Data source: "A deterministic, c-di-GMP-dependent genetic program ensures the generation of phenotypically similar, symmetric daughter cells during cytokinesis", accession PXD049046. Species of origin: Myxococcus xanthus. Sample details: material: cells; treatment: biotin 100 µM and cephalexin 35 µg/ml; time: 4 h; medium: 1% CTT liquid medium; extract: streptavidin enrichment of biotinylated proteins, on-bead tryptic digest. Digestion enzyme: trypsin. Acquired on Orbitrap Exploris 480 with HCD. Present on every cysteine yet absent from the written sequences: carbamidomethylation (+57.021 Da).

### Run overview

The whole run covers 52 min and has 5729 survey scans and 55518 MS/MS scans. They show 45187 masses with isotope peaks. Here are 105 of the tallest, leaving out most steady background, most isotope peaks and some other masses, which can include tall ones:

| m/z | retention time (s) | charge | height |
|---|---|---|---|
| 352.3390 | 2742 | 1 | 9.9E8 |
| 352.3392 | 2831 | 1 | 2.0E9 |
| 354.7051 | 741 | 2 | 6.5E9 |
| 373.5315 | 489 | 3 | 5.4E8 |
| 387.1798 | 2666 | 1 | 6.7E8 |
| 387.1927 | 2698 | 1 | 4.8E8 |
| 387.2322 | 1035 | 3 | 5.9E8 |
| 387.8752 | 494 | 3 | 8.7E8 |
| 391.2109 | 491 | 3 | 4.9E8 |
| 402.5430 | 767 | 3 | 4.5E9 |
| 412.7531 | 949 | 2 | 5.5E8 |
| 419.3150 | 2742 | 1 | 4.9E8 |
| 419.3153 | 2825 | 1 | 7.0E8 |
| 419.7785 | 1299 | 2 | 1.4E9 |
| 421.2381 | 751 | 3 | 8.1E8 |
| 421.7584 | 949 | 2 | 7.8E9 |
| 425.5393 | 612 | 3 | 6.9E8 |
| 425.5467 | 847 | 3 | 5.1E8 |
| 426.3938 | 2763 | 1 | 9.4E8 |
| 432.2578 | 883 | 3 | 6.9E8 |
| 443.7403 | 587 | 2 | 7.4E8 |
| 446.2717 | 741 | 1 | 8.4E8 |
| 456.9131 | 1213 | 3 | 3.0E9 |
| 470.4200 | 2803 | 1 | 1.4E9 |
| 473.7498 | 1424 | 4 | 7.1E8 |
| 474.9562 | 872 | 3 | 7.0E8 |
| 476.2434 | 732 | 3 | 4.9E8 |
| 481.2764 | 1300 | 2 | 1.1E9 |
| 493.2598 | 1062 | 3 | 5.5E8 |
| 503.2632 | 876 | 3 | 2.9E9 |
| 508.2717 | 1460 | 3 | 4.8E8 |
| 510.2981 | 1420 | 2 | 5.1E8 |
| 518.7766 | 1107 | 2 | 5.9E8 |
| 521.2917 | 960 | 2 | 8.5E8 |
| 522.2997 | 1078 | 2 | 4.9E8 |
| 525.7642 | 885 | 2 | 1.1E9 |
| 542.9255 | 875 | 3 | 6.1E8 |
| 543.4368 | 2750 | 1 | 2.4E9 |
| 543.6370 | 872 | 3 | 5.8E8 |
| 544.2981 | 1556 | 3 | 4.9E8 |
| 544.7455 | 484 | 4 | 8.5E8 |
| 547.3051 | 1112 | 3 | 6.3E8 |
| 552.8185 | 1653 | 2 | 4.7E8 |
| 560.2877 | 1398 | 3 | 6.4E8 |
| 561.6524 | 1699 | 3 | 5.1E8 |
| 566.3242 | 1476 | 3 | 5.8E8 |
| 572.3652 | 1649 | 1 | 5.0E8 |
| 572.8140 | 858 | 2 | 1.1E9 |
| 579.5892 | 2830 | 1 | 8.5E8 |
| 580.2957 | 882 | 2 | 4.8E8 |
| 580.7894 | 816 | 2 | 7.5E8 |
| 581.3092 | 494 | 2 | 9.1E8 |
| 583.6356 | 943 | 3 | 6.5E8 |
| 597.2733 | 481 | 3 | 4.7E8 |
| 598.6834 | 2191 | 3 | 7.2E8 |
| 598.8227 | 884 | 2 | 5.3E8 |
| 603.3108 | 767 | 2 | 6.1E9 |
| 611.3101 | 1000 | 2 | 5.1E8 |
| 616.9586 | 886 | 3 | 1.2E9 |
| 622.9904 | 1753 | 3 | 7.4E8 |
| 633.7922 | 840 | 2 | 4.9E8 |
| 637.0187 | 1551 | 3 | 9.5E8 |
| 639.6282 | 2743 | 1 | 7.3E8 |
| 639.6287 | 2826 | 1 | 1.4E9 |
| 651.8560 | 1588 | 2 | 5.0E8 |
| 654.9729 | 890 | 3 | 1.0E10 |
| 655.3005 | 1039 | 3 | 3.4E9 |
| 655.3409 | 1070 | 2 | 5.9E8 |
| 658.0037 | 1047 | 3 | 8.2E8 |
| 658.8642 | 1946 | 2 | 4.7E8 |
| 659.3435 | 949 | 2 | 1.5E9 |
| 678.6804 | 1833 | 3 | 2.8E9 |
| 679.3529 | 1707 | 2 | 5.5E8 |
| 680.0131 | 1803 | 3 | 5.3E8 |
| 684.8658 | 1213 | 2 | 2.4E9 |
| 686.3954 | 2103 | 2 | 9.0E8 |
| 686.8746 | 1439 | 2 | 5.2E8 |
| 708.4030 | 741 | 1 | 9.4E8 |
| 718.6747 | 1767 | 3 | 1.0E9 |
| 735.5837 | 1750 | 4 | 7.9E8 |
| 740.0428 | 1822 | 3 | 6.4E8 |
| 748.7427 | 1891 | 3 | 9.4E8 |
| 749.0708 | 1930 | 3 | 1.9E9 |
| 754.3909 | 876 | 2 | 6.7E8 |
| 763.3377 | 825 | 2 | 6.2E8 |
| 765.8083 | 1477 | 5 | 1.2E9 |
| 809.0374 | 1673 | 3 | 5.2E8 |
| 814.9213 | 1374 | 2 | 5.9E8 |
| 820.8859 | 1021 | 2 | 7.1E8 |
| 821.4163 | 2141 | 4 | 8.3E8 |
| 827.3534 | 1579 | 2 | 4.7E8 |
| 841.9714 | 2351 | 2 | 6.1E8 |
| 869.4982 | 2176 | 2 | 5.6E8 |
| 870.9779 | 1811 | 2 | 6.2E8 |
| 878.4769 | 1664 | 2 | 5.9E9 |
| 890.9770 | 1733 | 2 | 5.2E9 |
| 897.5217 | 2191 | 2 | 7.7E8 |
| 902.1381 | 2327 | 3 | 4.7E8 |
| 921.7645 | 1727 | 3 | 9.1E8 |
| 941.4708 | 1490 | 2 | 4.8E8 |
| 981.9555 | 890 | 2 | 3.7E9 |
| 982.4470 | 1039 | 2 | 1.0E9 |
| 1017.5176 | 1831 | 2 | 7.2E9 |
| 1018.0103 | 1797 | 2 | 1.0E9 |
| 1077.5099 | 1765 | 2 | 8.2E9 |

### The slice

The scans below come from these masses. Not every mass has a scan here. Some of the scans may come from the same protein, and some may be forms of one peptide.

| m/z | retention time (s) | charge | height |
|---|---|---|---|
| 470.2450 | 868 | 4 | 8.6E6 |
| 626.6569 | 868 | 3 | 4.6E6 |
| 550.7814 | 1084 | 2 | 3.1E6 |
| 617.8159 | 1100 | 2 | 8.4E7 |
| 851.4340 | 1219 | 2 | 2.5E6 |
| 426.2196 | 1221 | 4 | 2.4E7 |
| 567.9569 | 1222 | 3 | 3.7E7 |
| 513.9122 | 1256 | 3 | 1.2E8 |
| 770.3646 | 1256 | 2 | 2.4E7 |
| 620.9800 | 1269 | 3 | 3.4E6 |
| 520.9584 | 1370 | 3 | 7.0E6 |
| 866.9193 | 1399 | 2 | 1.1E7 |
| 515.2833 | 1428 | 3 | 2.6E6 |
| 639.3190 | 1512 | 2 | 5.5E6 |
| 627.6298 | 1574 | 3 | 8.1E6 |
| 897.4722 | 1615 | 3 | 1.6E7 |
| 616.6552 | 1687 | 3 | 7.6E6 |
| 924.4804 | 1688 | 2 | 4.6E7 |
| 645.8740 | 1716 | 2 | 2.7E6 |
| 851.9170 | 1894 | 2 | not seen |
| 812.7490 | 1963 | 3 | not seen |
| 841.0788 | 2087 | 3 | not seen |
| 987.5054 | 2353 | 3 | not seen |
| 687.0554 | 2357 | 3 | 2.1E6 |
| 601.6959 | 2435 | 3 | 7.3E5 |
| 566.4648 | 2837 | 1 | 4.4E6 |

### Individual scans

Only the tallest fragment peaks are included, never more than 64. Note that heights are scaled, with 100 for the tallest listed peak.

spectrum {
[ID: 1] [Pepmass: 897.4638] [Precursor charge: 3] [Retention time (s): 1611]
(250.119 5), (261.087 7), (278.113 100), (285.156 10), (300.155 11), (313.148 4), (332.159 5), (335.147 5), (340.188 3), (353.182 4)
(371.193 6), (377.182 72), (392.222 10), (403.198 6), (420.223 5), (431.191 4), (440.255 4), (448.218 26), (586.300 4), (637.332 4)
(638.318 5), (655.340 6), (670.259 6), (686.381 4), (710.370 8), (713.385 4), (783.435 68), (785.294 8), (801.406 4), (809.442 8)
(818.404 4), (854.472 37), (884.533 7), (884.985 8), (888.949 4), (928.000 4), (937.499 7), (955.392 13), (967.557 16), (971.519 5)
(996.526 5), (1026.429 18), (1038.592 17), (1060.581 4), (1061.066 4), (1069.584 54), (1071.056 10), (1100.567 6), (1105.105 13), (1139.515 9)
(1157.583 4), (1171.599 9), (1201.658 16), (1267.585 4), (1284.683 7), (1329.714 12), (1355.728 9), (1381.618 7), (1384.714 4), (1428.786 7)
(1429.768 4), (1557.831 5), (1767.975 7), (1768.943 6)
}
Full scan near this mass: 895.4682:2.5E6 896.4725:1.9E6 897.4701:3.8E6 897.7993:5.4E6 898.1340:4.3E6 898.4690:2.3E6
Identified fragments: no ion series assigned
Peptide: no confident match
Some peaks fit a peptide that may have been co-isolated: ALDINQLAAVDGYDCR, charge 2, m/z 897.42; its peaks: b3 300.155, y2 335.147, b6 655.340, y5 670.259, y6 785.294, y8 955.392, y9 1026.429, y10 1139.515, y12 1381.618

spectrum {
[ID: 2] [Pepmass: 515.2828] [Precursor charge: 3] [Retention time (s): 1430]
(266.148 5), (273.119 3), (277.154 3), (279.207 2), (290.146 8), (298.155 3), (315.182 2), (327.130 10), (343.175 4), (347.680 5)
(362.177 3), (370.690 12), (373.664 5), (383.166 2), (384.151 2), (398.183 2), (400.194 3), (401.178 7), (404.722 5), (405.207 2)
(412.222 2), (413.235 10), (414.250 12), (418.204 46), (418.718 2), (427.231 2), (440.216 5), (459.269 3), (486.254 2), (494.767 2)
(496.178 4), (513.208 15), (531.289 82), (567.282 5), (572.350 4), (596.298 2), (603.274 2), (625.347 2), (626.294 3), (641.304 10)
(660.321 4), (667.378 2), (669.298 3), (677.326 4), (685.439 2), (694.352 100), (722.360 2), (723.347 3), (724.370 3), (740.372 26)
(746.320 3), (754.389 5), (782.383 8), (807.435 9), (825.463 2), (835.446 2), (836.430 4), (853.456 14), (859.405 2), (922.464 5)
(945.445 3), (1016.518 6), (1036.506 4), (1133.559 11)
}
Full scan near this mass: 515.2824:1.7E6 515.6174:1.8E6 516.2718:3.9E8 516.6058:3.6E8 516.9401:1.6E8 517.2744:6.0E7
Identified fragments: {"459.269": "y4", "572.350": "y5", "685.439": "y6", "746.320": "b6", "373.664": "b6 2+", "859.405": "b7"}
Peptide: [Gln->pyro-Glu]-QRHPEDIIINAVR - 0.90
From: Large ribosomal subunit protein uL13 (rplM, A0AAE6FXI8)

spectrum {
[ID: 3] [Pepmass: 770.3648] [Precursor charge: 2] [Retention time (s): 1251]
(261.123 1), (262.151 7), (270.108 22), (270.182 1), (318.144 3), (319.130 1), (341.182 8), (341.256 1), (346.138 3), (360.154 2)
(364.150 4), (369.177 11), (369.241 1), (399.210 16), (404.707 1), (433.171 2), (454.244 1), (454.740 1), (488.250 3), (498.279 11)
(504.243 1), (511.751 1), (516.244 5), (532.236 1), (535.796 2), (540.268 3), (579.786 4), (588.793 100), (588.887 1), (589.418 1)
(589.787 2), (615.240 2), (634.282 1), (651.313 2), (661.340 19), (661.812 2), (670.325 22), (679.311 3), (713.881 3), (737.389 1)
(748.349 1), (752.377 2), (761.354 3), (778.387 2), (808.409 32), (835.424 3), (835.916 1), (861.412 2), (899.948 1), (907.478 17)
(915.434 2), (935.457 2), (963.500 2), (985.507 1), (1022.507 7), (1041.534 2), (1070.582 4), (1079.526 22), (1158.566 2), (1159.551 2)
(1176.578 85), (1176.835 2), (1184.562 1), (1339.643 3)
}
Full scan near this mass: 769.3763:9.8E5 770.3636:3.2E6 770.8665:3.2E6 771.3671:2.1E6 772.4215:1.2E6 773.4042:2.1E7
Identified fragments: {"262.151": "y2", "399.210": "y3", "498.279": "y4", "661.340": "y5", "808.409": "y6", "404.707": "y6 2+", "907.478": "y7", "454.244": "y7 2+", "1022.507": "y8", "511.751": "y8 2+", "1079.526": "y9", "540.268": "y9 2+", "1176.578": "y10", "588.793": "y10 2+", "1339.643": "y11", "670.325": "y11 2+", "364.150": "b3", "1158.566": "y10-H2O", "1159.551": "y10-NH3", "579.786": "y10-H2O 2+", "661.812": "y11-NH3 2+", "346.138": "b3-H2O", "615.240": "b6-H2O", "761.354": "parent-H2O 2+", "261.123": "YP internal", "270.108": "PGD internal", "318.144": "YPG internal", "369.177": "PGDV internal", "433.171": "YPGD internal", "516.244": "PGDVF internal", "679.311": "PGDVFY internal"}
Peptide: EAYPGDVFYVHSR - 0.99
From: ATP synthase subunit alpha (atpA, Q07405)

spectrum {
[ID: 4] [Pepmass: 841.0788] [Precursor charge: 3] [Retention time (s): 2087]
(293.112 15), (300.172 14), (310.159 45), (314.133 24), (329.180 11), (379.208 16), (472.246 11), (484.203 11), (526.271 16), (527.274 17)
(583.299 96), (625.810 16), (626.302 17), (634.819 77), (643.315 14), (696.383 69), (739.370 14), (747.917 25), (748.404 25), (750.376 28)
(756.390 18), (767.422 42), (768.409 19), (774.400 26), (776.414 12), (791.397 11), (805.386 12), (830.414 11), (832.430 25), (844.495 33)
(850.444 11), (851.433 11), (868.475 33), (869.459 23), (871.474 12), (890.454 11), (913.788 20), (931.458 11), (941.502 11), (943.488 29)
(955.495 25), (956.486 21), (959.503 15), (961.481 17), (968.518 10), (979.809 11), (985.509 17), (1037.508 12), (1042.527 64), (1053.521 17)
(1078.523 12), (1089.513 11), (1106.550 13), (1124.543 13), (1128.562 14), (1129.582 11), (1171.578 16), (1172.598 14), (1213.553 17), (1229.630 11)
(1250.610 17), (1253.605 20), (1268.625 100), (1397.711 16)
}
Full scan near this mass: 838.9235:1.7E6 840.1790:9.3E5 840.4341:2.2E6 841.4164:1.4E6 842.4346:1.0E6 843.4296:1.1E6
Identified fragments: {"379.208": "y3", "526.271": "y4", "583.299": "y5", "696.383": "y6", "767.422": "y7", "868.475": "y8", "955.495": "y9", "1042.527": "y10", "1171.578": "y11", "1268.625": "y12", "634.819": "y12 2+", "961.481": "b9", "1124.543": "b10", "1253.605": "b11", "850.444": "y8-H2O", "851.433": "y8-NH3", "1250.610": "y12-H2O", "625.810": "y12-H2O 2+", "626.302": "y12-NH3 2+", "931.458": "y17-H2O 2+", "1089.513": "y20-H2O 2+", "943.488": "b9-H2O", "1106.550": "b10-H2O", "293.112": "YE internal", "314.133": "PES internal"}
Peptide: LVLNDSAFTYEPESSTALGFGFR - 0.95
From: Elongation factor 4 (lepA, Q1D6M1)

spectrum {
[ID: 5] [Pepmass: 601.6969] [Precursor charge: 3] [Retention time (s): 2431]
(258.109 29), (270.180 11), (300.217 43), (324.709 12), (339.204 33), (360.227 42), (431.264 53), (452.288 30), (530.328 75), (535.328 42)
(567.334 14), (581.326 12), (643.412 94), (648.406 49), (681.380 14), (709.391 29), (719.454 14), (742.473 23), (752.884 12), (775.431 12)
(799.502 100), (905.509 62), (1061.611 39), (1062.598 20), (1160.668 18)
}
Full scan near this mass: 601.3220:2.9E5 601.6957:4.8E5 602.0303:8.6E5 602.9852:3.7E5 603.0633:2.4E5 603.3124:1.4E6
Identified fragments: {"360.227": "y3", "431.264": "y4", "530.328": "y5", "643.412": "y6", "742.473": "y7", "799.502": "y8", "535.328": "b5", "648.406": "b6", "719.454": "b7", "905.509": "b9", "1061.611": "b11", "1160.668": "b12", "258.109": "AGE internal", "270.180": "GVL internal", "339.204": "PQL internal", "452.288": "PQLI internal"}
Peptide: PVPQLIAGEVGVLVANVK - 0.99
From: Elongation factor 4 (lepA, Q1D6M1)

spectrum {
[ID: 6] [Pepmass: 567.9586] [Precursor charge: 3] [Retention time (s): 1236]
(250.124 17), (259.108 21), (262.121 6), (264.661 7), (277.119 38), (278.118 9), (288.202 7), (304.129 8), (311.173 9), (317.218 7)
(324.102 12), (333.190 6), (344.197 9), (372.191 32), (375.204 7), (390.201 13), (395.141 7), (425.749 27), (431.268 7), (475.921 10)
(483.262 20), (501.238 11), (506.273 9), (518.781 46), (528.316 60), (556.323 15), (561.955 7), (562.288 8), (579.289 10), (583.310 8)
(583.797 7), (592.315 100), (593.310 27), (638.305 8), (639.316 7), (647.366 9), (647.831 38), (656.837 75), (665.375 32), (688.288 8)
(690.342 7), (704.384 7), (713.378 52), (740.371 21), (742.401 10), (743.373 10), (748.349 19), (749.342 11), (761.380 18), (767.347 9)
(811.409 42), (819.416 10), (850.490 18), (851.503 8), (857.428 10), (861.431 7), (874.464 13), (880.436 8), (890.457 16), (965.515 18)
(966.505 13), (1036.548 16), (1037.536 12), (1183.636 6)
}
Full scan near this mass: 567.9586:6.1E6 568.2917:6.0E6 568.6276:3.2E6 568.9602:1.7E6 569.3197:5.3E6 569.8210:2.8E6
Identified fragments: {"317.218": "y3", "431.268": "y4", "528.316": "y5", "264.661": "y5 2+", "665.375": "y6", "333.190": "y6 2+", "850.490": "y8", "425.749": "y8 2+", "965.515": "y9", "483.262": "y9 2+", "1036.548": "y10", "518.781": "y10 2+", "1183.636": "y11", "592.315": "y11 2+", "656.837": "y12 2+", "713.378": "y13 2+", "475.921": "y13 3+", "277.119": "b2", "390.201": "b3", "583.310": "y11-H2O 2+", "583.797": "y11-NH3 2+", "647.831": "y12-H2O 2+", "259.108": "b2-H2O", "372.191": "b3-H2O", "501.238": "b4-H2O", "561.955": "parent-H2O 3+", "562.288": "parent-NH3 3+", "311.173": "PNV internal"}
Peptide: EFLEFADGKHPNVAK - 0.99
From: ATP synthase subunit alpha (atpA, Q07405)
Likely co-fragmented peptide: YCAFSPSFR, charge 2, m/z 567.75; its peaks: b2 324.102, b3 395.141, y4 506.273, y6 740.371, y7 811.409

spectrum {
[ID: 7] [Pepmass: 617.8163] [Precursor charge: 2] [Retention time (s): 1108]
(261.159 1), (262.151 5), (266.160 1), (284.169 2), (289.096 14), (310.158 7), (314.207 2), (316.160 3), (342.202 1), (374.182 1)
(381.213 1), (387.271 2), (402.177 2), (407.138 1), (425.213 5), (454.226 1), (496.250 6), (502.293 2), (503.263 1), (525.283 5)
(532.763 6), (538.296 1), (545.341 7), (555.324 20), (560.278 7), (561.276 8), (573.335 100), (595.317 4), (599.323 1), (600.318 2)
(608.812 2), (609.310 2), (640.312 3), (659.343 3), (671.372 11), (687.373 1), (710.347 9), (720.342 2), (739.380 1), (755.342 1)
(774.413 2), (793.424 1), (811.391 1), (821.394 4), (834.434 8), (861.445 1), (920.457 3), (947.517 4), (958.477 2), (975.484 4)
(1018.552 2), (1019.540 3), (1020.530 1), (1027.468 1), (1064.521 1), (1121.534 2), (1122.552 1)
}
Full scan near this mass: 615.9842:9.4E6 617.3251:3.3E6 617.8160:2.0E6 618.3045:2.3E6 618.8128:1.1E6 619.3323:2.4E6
Identified fragments: {"262.151": "y2", "425.213": "y3", "774.413": "y6", "1121.534": "y9", "561.276": "y9 2+", "560.278": "b5", "975.484": "y8-NH3", "608.812": "parent-H2O 2+", "609.310": "parent-NH3 2+"}
Peptide: LEAM[Oxidation]VLHYSR - 0.90
From: Aspartate aminotransferase (BHS09_07710, A0AAE6KR52)
Likely co-fragmented peptide: CGALYPENLAK, charge 2, m/z 618.30; its peaks: b3 289.096, b4 402.177, y6 671.372, y7 834.434, y8 947.517, y9 1018.552

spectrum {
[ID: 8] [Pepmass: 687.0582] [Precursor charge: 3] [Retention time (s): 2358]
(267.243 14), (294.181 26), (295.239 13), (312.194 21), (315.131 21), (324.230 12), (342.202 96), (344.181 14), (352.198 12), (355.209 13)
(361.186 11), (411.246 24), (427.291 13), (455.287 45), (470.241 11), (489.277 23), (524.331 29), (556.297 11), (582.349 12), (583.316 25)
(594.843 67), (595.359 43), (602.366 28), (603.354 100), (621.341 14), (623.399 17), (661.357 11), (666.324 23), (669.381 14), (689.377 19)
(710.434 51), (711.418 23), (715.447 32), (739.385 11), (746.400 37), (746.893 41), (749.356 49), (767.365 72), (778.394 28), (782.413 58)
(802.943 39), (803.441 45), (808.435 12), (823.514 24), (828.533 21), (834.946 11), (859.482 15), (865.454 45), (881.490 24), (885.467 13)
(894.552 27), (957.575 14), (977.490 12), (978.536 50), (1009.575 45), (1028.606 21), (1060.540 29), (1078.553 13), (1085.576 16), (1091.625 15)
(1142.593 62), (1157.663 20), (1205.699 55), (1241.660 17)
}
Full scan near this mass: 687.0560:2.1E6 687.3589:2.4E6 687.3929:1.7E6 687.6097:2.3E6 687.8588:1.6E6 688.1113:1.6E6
Identified fragments: {"411.246": "y3", "524.331": "y4", "623.399": "y5", "710.434": "y6", "823.514": "y7", "894.552": "y8", "1009.575": "y9", "1205.699": "y11", "603.354": "y11 2+", "689.377": "y13 2+", "746.400": "y14 2+", "802.943": "y15 2+", "859.482": "y16 2+", "342.202": "b3", "455.287": "b4", "1091.625": "y10-NH3", "594.843": "y11-NH3 2+", "427.291": "a4", "803.441": "y15 2+ iso1"}
Peptide: LDILINGDPVDALSVIVHR - 0.99
From: Elongation factor 4 (lepA, Q1D6M1)
Likely co-fragmented peptide: THLQDATPLTLGQEVGGFVAQLDHAK, charge 4, m/z 687.36; its peaks: b3 352.198, y3 355.209, y5 583.316, b6 666.324, b7 767.365, y7 782.413, y8 881.490, b10 1078.553, y10 1085.576, y11 1142.593, y12 1241.660

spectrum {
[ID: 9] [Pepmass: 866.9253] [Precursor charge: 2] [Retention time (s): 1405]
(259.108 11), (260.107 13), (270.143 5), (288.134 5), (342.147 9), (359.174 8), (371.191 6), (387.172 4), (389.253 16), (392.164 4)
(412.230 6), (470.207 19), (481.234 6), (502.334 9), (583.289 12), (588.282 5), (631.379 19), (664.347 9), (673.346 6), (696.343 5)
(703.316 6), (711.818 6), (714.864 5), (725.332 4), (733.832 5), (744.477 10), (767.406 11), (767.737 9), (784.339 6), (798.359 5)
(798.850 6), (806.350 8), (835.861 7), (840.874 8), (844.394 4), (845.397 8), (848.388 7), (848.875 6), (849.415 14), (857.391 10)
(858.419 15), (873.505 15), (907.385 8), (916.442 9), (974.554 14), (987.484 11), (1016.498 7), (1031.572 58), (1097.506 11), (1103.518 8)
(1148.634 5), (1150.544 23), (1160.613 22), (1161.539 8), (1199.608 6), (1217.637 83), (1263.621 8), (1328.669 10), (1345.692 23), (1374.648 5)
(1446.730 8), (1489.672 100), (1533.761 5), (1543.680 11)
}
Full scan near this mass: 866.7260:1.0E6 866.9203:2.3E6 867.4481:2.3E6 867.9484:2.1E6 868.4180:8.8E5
Identified fragments: {"845.397": "y7", "916.442": "y8", "987.484": "y9", "1150.544": "y10", "1263.621": "y11", "696.343": "y12 2+", "342.147": "b3", "470.207": "b4", "583.289": "b5", "1103.518": "b10", "1374.648": "b12", "1489.672": "b13", "858.419": "parent-NH3 2+", "359.174": "VMQ internal"}
Peptide: [Gln->pyro-Glu]-QVMQIYAATNRDDPK - 0.90
From: ATP synthase subunit alpha (atpA, Q07405)
Likely co-fragmented peptide: LSSTQGEGTEIEITLR, charge 2, m/z 867.45; its peaks: y4 502.334, y5 631.379, y7 873.505, y8 974.554, y9 1031.572, y10 1160.613, y11 1217.637, y12 1345.692, y13 1446.730, y14 1533.761

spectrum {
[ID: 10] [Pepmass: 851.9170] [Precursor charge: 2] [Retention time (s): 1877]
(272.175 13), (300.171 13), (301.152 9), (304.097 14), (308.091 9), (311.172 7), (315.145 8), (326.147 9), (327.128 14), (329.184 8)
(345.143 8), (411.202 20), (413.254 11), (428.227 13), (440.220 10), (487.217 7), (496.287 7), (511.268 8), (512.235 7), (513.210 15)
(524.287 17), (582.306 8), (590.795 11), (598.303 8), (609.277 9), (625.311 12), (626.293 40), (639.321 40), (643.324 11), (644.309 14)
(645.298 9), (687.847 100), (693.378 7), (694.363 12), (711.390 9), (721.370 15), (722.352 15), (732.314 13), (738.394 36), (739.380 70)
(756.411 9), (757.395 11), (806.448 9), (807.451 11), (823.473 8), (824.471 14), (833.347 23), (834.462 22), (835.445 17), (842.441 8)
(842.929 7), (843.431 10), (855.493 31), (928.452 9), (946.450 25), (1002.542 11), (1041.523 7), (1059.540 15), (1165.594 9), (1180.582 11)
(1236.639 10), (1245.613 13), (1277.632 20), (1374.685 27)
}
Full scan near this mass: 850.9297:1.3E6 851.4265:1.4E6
Identified fragments: {"272.175": "y2", "582.306": "y4", "1180.582": "y9", "590.795": "y9 2+", "1277.632": "y10", "639.321": "y10 2+", "1374.685": "y11", "687.847": "y11 2+"}
Peptide: AAGEPPPCLIDYFPR - 0.85
From: UvrABC system protein B (uvrB, A0AAE6FYQ3)

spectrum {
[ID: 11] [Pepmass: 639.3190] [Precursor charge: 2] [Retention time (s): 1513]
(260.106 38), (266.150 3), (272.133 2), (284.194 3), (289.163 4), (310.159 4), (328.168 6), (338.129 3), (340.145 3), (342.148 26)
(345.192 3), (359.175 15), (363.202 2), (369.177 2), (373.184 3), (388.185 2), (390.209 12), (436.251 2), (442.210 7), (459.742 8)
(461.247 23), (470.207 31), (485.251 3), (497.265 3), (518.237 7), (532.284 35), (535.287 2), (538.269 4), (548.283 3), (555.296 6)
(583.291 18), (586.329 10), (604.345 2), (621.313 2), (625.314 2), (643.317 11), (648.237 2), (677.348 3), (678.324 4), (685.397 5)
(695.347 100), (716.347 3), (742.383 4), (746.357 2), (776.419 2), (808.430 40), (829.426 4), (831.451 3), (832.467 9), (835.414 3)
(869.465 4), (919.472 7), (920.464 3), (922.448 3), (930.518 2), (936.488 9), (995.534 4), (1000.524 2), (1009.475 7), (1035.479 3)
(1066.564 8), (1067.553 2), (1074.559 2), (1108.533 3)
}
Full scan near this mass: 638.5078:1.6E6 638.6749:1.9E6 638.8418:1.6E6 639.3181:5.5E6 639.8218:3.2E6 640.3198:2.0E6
Against scan 9, this peptide measures about 455.21 Da lighter. Shared peaks include scan 9's b3, b4 and b5. Shifted by that mass: scan 9's y9 to 532.284 (y5 here), y10 to 695.347 (y6 here).
Identified fragments: {"289.163": "y2", "390.209": "y3", "461.247": "y4", "532.284": "y5", "695.347": "y6", "808.430": "y7", "936.488": "y8", "342.148": "b3", "470.207": "b4", "583.291": "b5", "746.357": "b6", "272.133": "y2-NH3", "373.184": "y3-NH3", "678.324": "y6-NH3", "459.742": "y8-H2O 2+", "442.210": "a4", "555.296": "a5", "260.106": "MQ internal", "359.175": "VMQ internal"}
Peptide: [Gln->pyro-Glu]-QVMQIYAATNR - 0.99
From: ATP synthase subunit alpha (atpA, Q07405)
Likely co-fragmented peptide: VAAPPPAATPAAPAPAAEKPVEKPGHQVTSPFVGTFYR, charge 6, m/z 638.34; its peaks: y3 485.251, b7 604.345, y5 643.317, y6 742.383

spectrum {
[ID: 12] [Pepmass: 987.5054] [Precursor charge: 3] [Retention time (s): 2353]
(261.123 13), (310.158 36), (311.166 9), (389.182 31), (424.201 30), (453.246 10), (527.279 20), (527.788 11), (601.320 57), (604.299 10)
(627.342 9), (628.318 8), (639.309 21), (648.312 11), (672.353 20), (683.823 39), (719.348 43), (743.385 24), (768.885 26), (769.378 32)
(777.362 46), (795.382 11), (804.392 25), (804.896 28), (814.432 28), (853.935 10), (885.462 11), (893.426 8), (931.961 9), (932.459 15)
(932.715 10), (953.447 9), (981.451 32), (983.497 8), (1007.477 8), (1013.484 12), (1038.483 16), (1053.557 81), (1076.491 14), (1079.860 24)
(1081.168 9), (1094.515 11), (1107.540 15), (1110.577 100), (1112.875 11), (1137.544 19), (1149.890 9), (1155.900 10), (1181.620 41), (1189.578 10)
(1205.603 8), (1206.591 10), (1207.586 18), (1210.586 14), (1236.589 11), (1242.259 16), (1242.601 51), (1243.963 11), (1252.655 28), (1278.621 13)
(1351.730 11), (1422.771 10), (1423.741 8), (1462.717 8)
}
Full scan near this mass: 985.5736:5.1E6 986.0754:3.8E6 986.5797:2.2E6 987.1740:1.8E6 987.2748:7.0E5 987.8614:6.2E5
Identified fragments: no ion series assigned
Peptide: unknown

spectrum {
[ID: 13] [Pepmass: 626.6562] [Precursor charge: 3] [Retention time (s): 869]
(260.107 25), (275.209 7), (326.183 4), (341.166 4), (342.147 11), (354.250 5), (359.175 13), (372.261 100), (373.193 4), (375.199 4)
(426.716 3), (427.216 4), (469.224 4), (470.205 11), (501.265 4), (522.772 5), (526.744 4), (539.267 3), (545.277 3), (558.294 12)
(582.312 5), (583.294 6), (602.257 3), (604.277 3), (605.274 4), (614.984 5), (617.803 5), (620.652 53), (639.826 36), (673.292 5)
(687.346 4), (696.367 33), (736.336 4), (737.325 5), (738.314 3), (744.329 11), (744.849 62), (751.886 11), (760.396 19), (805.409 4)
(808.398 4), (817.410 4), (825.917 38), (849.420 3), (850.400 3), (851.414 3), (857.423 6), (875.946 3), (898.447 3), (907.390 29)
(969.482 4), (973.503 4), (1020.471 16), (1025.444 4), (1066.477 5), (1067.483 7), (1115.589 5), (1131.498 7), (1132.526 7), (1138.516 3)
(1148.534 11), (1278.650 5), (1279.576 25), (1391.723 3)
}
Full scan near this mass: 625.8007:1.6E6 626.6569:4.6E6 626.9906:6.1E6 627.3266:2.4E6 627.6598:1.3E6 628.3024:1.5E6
Identified fragments: {"275.209": "y2", "372.261": "y3", "973.503": "y8", "522.772": "y9 2+", "1115.589": "y10", "558.294": "y10 2+", "1278.650": "y11", "639.826": "y11 2+", "1391.723": "y12", "696.367": "y12 2+", "760.396": "y13 2+", "825.917": "y14 2+", "359.175": "b3", "354.250": "y3-H2O", "751.886": "y13-NH3 2+", "817.410": "y14-NH3 2+", "341.166": "b3-H2O", "342.147": "b3-NH3", "469.224": "b4-H2O", "470.205": "b4-NH3", "582.312": "b5-H2O", "583.294": "b5-NH3", "744.849": "b13-H2O 2+", "857.423": "b15-H2O 2+", "620.652": "parent-H2O 3+", "260.107": "MQ internal", "373.193": "MQI internal"}
Peptide: QVMQIYAATNRDDPKK - 0.99
From: ATP synthase subunit alpha (atpA, Q07405)

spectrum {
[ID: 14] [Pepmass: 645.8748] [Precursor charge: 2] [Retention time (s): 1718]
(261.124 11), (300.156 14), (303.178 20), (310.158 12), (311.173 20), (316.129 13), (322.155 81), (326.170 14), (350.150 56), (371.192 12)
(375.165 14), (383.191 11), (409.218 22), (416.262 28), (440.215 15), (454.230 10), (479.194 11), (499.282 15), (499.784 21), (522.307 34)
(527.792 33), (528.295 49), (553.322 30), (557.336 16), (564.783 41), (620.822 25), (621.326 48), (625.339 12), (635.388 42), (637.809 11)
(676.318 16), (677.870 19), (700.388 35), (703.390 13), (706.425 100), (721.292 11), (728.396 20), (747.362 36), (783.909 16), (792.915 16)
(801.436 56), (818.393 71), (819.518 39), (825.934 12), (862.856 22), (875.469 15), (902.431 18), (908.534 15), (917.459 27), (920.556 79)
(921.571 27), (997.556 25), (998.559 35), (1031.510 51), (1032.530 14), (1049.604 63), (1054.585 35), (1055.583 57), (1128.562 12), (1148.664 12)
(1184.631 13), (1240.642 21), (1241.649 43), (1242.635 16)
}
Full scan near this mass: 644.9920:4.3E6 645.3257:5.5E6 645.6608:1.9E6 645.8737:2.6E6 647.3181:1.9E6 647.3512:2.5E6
Identified fragments: {"409.218": "y3", "522.307": "y4", "635.388": "y5", "706.425": "y6", "819.518": "y7", "920.556": "y8", "1049.604": "y9", "1148.664": "y10", "371.192": "b4", "454.230": "b5-H2O", "300.156": "AVE internal"}
Peptide: AAVETLAIIAYR - 0.99
From: Segregation and condensation protein B (scpB, Q1D5Q1)
Likely co-fragmented peptide: YWETLGEGPVTFHLQR, charge 3, m/z 644.99; its peaks: y2 303.178, b2 350.150, y3 416.262, b3 479.194, y4 553.322, y5 700.388, y6 801.436, y8 997.556, y9 1054.585, y11 1240.642

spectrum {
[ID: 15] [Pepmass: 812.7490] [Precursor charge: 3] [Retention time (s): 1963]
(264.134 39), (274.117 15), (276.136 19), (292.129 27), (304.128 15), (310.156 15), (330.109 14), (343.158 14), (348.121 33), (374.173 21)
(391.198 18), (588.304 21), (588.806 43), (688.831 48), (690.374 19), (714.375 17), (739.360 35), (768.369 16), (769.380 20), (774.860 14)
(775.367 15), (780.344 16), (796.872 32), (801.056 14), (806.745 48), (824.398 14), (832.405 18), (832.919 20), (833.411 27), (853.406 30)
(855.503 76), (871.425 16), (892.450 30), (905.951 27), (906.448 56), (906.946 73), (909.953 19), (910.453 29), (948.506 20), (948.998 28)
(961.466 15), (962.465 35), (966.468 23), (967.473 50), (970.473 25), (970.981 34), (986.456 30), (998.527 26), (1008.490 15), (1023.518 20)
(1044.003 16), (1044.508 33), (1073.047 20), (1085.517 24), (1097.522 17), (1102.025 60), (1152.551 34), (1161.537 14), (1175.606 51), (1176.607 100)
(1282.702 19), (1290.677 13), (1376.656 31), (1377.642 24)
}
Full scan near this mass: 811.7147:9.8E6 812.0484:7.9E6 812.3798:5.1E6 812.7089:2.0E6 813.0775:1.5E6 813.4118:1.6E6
Identified fragments: {"871.425": "y7", "986.456": "y8", "1085.517": "y9", "1376.656": "y12", "688.831": "y12 2+", "739.360": "y13 2+", "796.872": "y14 2+", "853.406": "y15 2+", "909.953": "y16 2+", "1023.518": "y18 2+", "1073.047": "y19 2+", "292.129": "b2", "391.198": "b3", "892.450": "b16 2+", "274.117": "b2-H2O", "374.173": "b3-NH3", "714.375": "b6-NH3", "264.134": "a2", "806.745": "parent-H2O 3+", "910.453": "y16 2+ iso1"}
Peptide: QYVLNLIDTPGHVDFAYEVSR - 0.90
From: Elongation factor 4 (lepA, Q1D6M1)

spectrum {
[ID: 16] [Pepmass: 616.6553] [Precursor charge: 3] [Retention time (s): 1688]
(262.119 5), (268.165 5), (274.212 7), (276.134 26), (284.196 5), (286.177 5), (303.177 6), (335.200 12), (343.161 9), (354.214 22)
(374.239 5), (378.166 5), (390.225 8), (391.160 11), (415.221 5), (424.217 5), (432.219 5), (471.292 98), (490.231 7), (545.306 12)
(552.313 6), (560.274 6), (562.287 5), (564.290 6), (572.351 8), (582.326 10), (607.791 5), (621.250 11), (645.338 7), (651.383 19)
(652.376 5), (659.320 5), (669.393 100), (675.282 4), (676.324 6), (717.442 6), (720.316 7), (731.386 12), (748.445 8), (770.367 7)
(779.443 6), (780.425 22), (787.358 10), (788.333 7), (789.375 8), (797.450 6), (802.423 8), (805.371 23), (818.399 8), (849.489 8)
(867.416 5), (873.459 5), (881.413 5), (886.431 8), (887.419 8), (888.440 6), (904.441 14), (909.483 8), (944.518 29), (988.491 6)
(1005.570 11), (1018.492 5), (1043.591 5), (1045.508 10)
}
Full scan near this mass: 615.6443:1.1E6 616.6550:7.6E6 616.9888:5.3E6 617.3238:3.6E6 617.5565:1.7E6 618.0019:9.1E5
Identified fragments: {"374.239": "y4", "471.292": "y5", "669.393": "y7", "335.200": "y7 2+", "797.450": "y8", "944.518": "y9", "1043.591": "y10", "286.177": "b3", "415.221": "b4", "562.287": "b5", "676.324": "b6", "805.371": "b7", "904.441": "b8", "651.383": "y7-H2O", "779.443": "y8-H2O", "780.425": "y8-NH3", "390.225": "y8-H2O 2+", "268.165": "b3-H2O", "787.358": "b7-H2O", "886.431": "b8-H2O", "887.419": "b8-NH3", "262.119": "FN internal", "276.134": "FQ internal", "343.161": "NEV internal", "354.214": "PGAK internal", "378.166": "TEF internal", "391.160": "EFN internal", "424.217": "QPTP internal", "490.231": "FNEV internal", "552.313": "PTPGAK internal"}
Peptide: AITEFNEVFQPTPGAKV - 0.99
From: ATP synthase subunit alpha (atpA, Q07405)

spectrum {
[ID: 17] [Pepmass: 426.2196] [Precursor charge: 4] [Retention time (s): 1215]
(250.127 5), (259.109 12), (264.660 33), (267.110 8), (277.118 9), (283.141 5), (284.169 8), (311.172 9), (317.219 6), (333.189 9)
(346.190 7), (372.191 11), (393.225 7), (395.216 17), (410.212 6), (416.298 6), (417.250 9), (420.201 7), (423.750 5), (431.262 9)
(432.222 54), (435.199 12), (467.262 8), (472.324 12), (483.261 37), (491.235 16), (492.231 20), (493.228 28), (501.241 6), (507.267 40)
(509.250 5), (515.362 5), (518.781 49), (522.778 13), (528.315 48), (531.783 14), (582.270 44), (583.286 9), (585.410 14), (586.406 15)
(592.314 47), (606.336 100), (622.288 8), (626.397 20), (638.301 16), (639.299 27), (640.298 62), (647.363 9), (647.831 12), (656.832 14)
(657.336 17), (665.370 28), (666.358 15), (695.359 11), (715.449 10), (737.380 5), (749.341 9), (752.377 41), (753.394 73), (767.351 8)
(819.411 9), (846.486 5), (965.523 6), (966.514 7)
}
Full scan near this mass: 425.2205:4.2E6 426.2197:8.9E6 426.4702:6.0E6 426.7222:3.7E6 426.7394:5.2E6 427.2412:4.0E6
The same neutral mass as scan 6, in a different charge state and at about the same time. Recurring here: scan 6's y5 2+, y6, y6 2+, y9, y9 2+, y10 2+, y11 2+ and y12 2+.
Identified fragments: {"317.219": "y3", "431.262": "y4", "528.315": "y5", "264.660": "y5 2+", "665.370": "y6", "333.189": "y6 2+", "284.169": "y8 3+", "965.523": "y9", "483.261": "y9 2+", "518.781": "y10 2+", "346.190": "y10 3+", "592.314": "y11 2+", "395.216": "y11 3+", "656.832": "y12 2+", "277.118": "b2", "647.831": "y12-H2O 2+", "259.109": "b2-H2O", "372.191": "b3-H2O", "501.241": "b4-H2O", "311.172": "PNV internal", "657.336": "y12 2+ iso1"}
Peptide: EFLEFADGKHPNVAK - 0.99
From: ATP synthase subunit alpha (atpA, Q07405)

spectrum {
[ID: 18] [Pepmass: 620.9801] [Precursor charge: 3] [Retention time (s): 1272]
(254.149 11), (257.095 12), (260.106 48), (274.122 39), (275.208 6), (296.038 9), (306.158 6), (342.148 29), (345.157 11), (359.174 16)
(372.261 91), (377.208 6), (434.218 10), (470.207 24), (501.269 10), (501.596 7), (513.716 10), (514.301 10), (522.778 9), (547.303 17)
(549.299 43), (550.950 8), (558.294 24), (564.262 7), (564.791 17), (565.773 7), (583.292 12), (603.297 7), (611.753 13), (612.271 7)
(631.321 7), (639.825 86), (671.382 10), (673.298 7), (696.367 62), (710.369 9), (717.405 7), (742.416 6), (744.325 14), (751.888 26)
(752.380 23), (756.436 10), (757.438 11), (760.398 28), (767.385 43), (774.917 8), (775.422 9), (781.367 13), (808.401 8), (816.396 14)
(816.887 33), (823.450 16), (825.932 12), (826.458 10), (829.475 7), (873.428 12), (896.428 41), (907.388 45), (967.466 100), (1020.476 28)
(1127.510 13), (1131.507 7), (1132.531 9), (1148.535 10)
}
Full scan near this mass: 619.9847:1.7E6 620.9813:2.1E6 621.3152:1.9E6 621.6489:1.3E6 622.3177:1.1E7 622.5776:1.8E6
Compared with scan 13, this peptide measures about 17.03 Da lighter. The peaks in common include scan 13's y2, y3, y9 2+, y10 2+, y11 2+, y12 2+ and y13 2+. Moved by the same mass: scan 13's b3 to 342.148.
Identified fragments: {"275.208": "y2", "372.261": "y3", "522.778": "y9 2+", "558.294": "y10 2+", "639.825": "y11 2+", "696.367": "y12 2+", "760.398": "y13 2+", "550.950": "y14 3+", "342.148": "b3", "470.207": "b4", "583.292": "b5", "751.888": "y13-NH3 2+", "359.174": "VMQ internal"}
Peptide: [Gln->pyro-Glu]-QVMQIYAATNRDDPKK - 0.99
From: ATP synthase subunit alpha (atpA, Q07405)
Likely co-fragmented peptide: LCAEGYLQMR, charge 2, m/z 620.79; its peaks: b2 274.122, y2 306.158, b3 345.157, y3 434.218, y4 547.303, y5 710.369, y6 767.385, y7 896.428, y8 967.466

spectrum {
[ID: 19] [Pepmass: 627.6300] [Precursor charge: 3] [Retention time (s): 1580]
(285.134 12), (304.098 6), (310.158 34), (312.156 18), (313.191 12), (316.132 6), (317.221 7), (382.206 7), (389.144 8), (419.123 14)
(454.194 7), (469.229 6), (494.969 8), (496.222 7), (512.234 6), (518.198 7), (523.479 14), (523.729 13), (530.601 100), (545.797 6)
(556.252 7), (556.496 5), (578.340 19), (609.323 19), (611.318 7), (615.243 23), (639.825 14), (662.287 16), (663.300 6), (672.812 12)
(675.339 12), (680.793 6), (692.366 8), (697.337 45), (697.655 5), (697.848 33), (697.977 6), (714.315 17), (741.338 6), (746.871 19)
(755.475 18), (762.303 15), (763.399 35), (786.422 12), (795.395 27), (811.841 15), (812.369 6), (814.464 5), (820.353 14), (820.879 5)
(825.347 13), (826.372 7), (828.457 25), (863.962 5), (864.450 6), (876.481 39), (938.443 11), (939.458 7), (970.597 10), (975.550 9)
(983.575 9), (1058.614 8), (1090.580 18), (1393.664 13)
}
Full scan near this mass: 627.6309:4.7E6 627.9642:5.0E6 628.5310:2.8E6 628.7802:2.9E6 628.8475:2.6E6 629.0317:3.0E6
Identified fragments: no ion series assigned
Peptide: unknown

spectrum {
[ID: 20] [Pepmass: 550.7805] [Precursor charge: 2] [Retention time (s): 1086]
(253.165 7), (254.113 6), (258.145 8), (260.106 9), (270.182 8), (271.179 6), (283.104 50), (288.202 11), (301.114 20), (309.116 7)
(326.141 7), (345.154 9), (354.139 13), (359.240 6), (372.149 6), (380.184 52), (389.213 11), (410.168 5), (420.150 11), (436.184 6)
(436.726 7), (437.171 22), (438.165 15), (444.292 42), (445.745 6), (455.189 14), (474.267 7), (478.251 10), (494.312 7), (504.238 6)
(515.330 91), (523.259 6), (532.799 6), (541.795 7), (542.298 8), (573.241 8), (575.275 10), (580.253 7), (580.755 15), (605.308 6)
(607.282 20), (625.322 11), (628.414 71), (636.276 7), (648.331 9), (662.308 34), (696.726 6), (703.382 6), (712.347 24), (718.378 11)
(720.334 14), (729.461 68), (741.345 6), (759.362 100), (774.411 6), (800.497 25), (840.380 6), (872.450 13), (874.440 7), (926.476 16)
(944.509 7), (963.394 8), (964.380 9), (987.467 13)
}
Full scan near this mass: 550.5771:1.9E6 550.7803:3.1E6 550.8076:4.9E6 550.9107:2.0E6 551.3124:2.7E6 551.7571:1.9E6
Identified fragments: {"389.213": "y3", "504.238": "y4", "575.275": "y5", "662.308": "y6", "759.362": "y7", "380.184": "y7 2+", "872.450": "y8", "436.726": "y8 2+", "987.467": "y9", "712.347": "b7", "741.345": "y7-H2O"}
Peptide: IDLPSADVDR - 0.99
From: Elongation factor 4 (lepA, Q1D6M1)
Likely co-fragmented peptide: EGNATIAGVIR, charge 2, m/z 550.81; its peaks: y2 288.202, b3 301.114, b4 372.149, y4 444.292, y5 515.330, y6 628.414, y7 729.461, y8 800.497

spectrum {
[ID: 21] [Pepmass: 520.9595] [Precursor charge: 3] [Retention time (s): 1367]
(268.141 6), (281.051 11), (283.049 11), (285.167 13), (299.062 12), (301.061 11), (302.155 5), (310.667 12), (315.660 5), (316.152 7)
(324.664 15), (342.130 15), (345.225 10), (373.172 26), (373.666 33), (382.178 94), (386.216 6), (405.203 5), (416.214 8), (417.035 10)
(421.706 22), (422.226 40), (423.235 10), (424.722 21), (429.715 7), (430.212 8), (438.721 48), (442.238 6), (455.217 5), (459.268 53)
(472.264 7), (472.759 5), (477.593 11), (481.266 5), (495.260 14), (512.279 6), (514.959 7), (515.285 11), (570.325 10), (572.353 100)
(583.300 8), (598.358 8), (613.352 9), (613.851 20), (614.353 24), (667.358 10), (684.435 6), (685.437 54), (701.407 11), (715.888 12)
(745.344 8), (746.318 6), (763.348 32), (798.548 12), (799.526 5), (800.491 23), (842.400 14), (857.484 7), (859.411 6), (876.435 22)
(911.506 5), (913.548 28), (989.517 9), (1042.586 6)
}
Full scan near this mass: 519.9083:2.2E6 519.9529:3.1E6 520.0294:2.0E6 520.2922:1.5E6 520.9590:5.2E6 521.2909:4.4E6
Relative to scan 2, the neutral mass is about 17.03 Da heavier. Recurring here: that scan's y4, y5 and y6. Moved by the same mass, divided by the ion's charge: scan 2's b6 to 763.348, b6 2+ to 382.178, b7 to 876.435.
Identified fragments: {"345.225": "y3", "459.268": "y4", "572.353": "y5", "685.437": "y6", "913.548": "y8", "1042.586": "y9", "570.325": "y10 2+", "285.167": "b2", "422.226": "b3", "324.664": "b5 2+", "763.348": "b6", "382.178": "b6 2+", "876.435": "b7", "438.721": "b7 2+", "989.517": "b8", "495.260": "b8 2+", "442.238": "y4-NH3", "268.141": "b2-NH3", "405.203": "b3-NH3", "315.660": "b5-H2O 2+", "316.152": "b5-NH3 2+", "745.344": "b6-H2O", "746.318": "b6-NH3", "373.172": "b6-H2O 2+", "373.666": "b6-NH3 2+", "859.411": "b7-NH3", "429.715": "b7-H2O 2+", "430.212": "b7-NH3 2+", "514.959": "parent-H2O 3+", "515.285": "parent-NH3 3+", "342.130": "PED internal", "455.217": "PEDI internal"}
Peptide: QRHPEDIIINAVR - 0.99
From: Large ribosomal subunit protein uL13 (rplM, A0AAE6FXI8)

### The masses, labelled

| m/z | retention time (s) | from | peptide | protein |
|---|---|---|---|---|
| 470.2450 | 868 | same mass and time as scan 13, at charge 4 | QVMQIYAATNRDDPKK | atpA |
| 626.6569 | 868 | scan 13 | QVMQIYAATNRDDPKK | atpA |
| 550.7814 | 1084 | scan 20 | IDLPSADVDR | lepA |
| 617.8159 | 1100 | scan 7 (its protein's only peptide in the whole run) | LEAM[Oxidation]VLHYSR | Aspartate aminotransferase (A0AAE6KR52) (rests on one peptide) |
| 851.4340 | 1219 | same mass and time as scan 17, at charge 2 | EFLEFADGKHPNVAK | atpA |
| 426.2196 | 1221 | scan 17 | EFLEFADGKHPNVAK | atpA |
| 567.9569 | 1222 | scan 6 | EFLEFADGKHPNVAK | atpA |
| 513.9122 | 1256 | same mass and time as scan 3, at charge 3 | EAYPGDVFYVHSR | atpA |
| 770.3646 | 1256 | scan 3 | EAYPGDVFYVHSR | atpA |
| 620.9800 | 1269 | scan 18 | [Gln->pyro-Glu]-QVMQIYAATNRDDPKK | atpA |
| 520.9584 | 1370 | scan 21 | QRHPEDIIINAVR | rplM |
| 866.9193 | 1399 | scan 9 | [Gln->pyro-Glu]-QVMQIYAATNRDDPK | atpA |
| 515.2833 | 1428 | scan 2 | [Gln->pyro-Glu]-QRHPEDIIINAVR | rplM |
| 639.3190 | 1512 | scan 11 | [Gln->pyro-Glu]-QVMQIYAATNR | atpA |
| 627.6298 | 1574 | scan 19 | no label | - |
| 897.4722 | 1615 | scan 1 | no label | - |
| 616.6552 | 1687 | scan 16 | AITEFNEVFQPTPGAKV | atpA |
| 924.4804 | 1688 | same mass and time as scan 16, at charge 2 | AITEFNEVFQPTPGAKV | atpA |
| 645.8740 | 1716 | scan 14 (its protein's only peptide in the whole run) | AAVETLAIIAYR | scpB (rests on one peptide) |
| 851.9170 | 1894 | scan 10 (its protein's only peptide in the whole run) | AAGEPPPCLIDYFPR | uvrB (rests on one peptide) |
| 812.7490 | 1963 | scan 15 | QYVLNLIDTPGHVDFAYEVSR | lepA |
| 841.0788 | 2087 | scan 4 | LVLNDSAFTYEPESSTALGFGFR | lepA |
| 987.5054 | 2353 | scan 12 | no label | - |
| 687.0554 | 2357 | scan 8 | LDILINGDPVDALSVIVHR | lepA |
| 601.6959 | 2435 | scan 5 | PVPQLIAGEVGVLVANVK | lepA |
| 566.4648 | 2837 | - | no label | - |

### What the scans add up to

- Scans 3, 6, 9, 11, 13, 16, 17 and 18: 6 peptides of ATP synthase subunit alpha (atpA, Q07405). These scans cover residues 284-296, 433-448, 466-480 and 499-515 of its 515 residues.
- Scans 4, 5, 8, 15 and 20: 5 peptides of Elongation factor 4 (lepA, Q1D6M1). These scans cover residues 74-94, 137-146, 250-267, 321-343 and 490-508 of its 603 residues.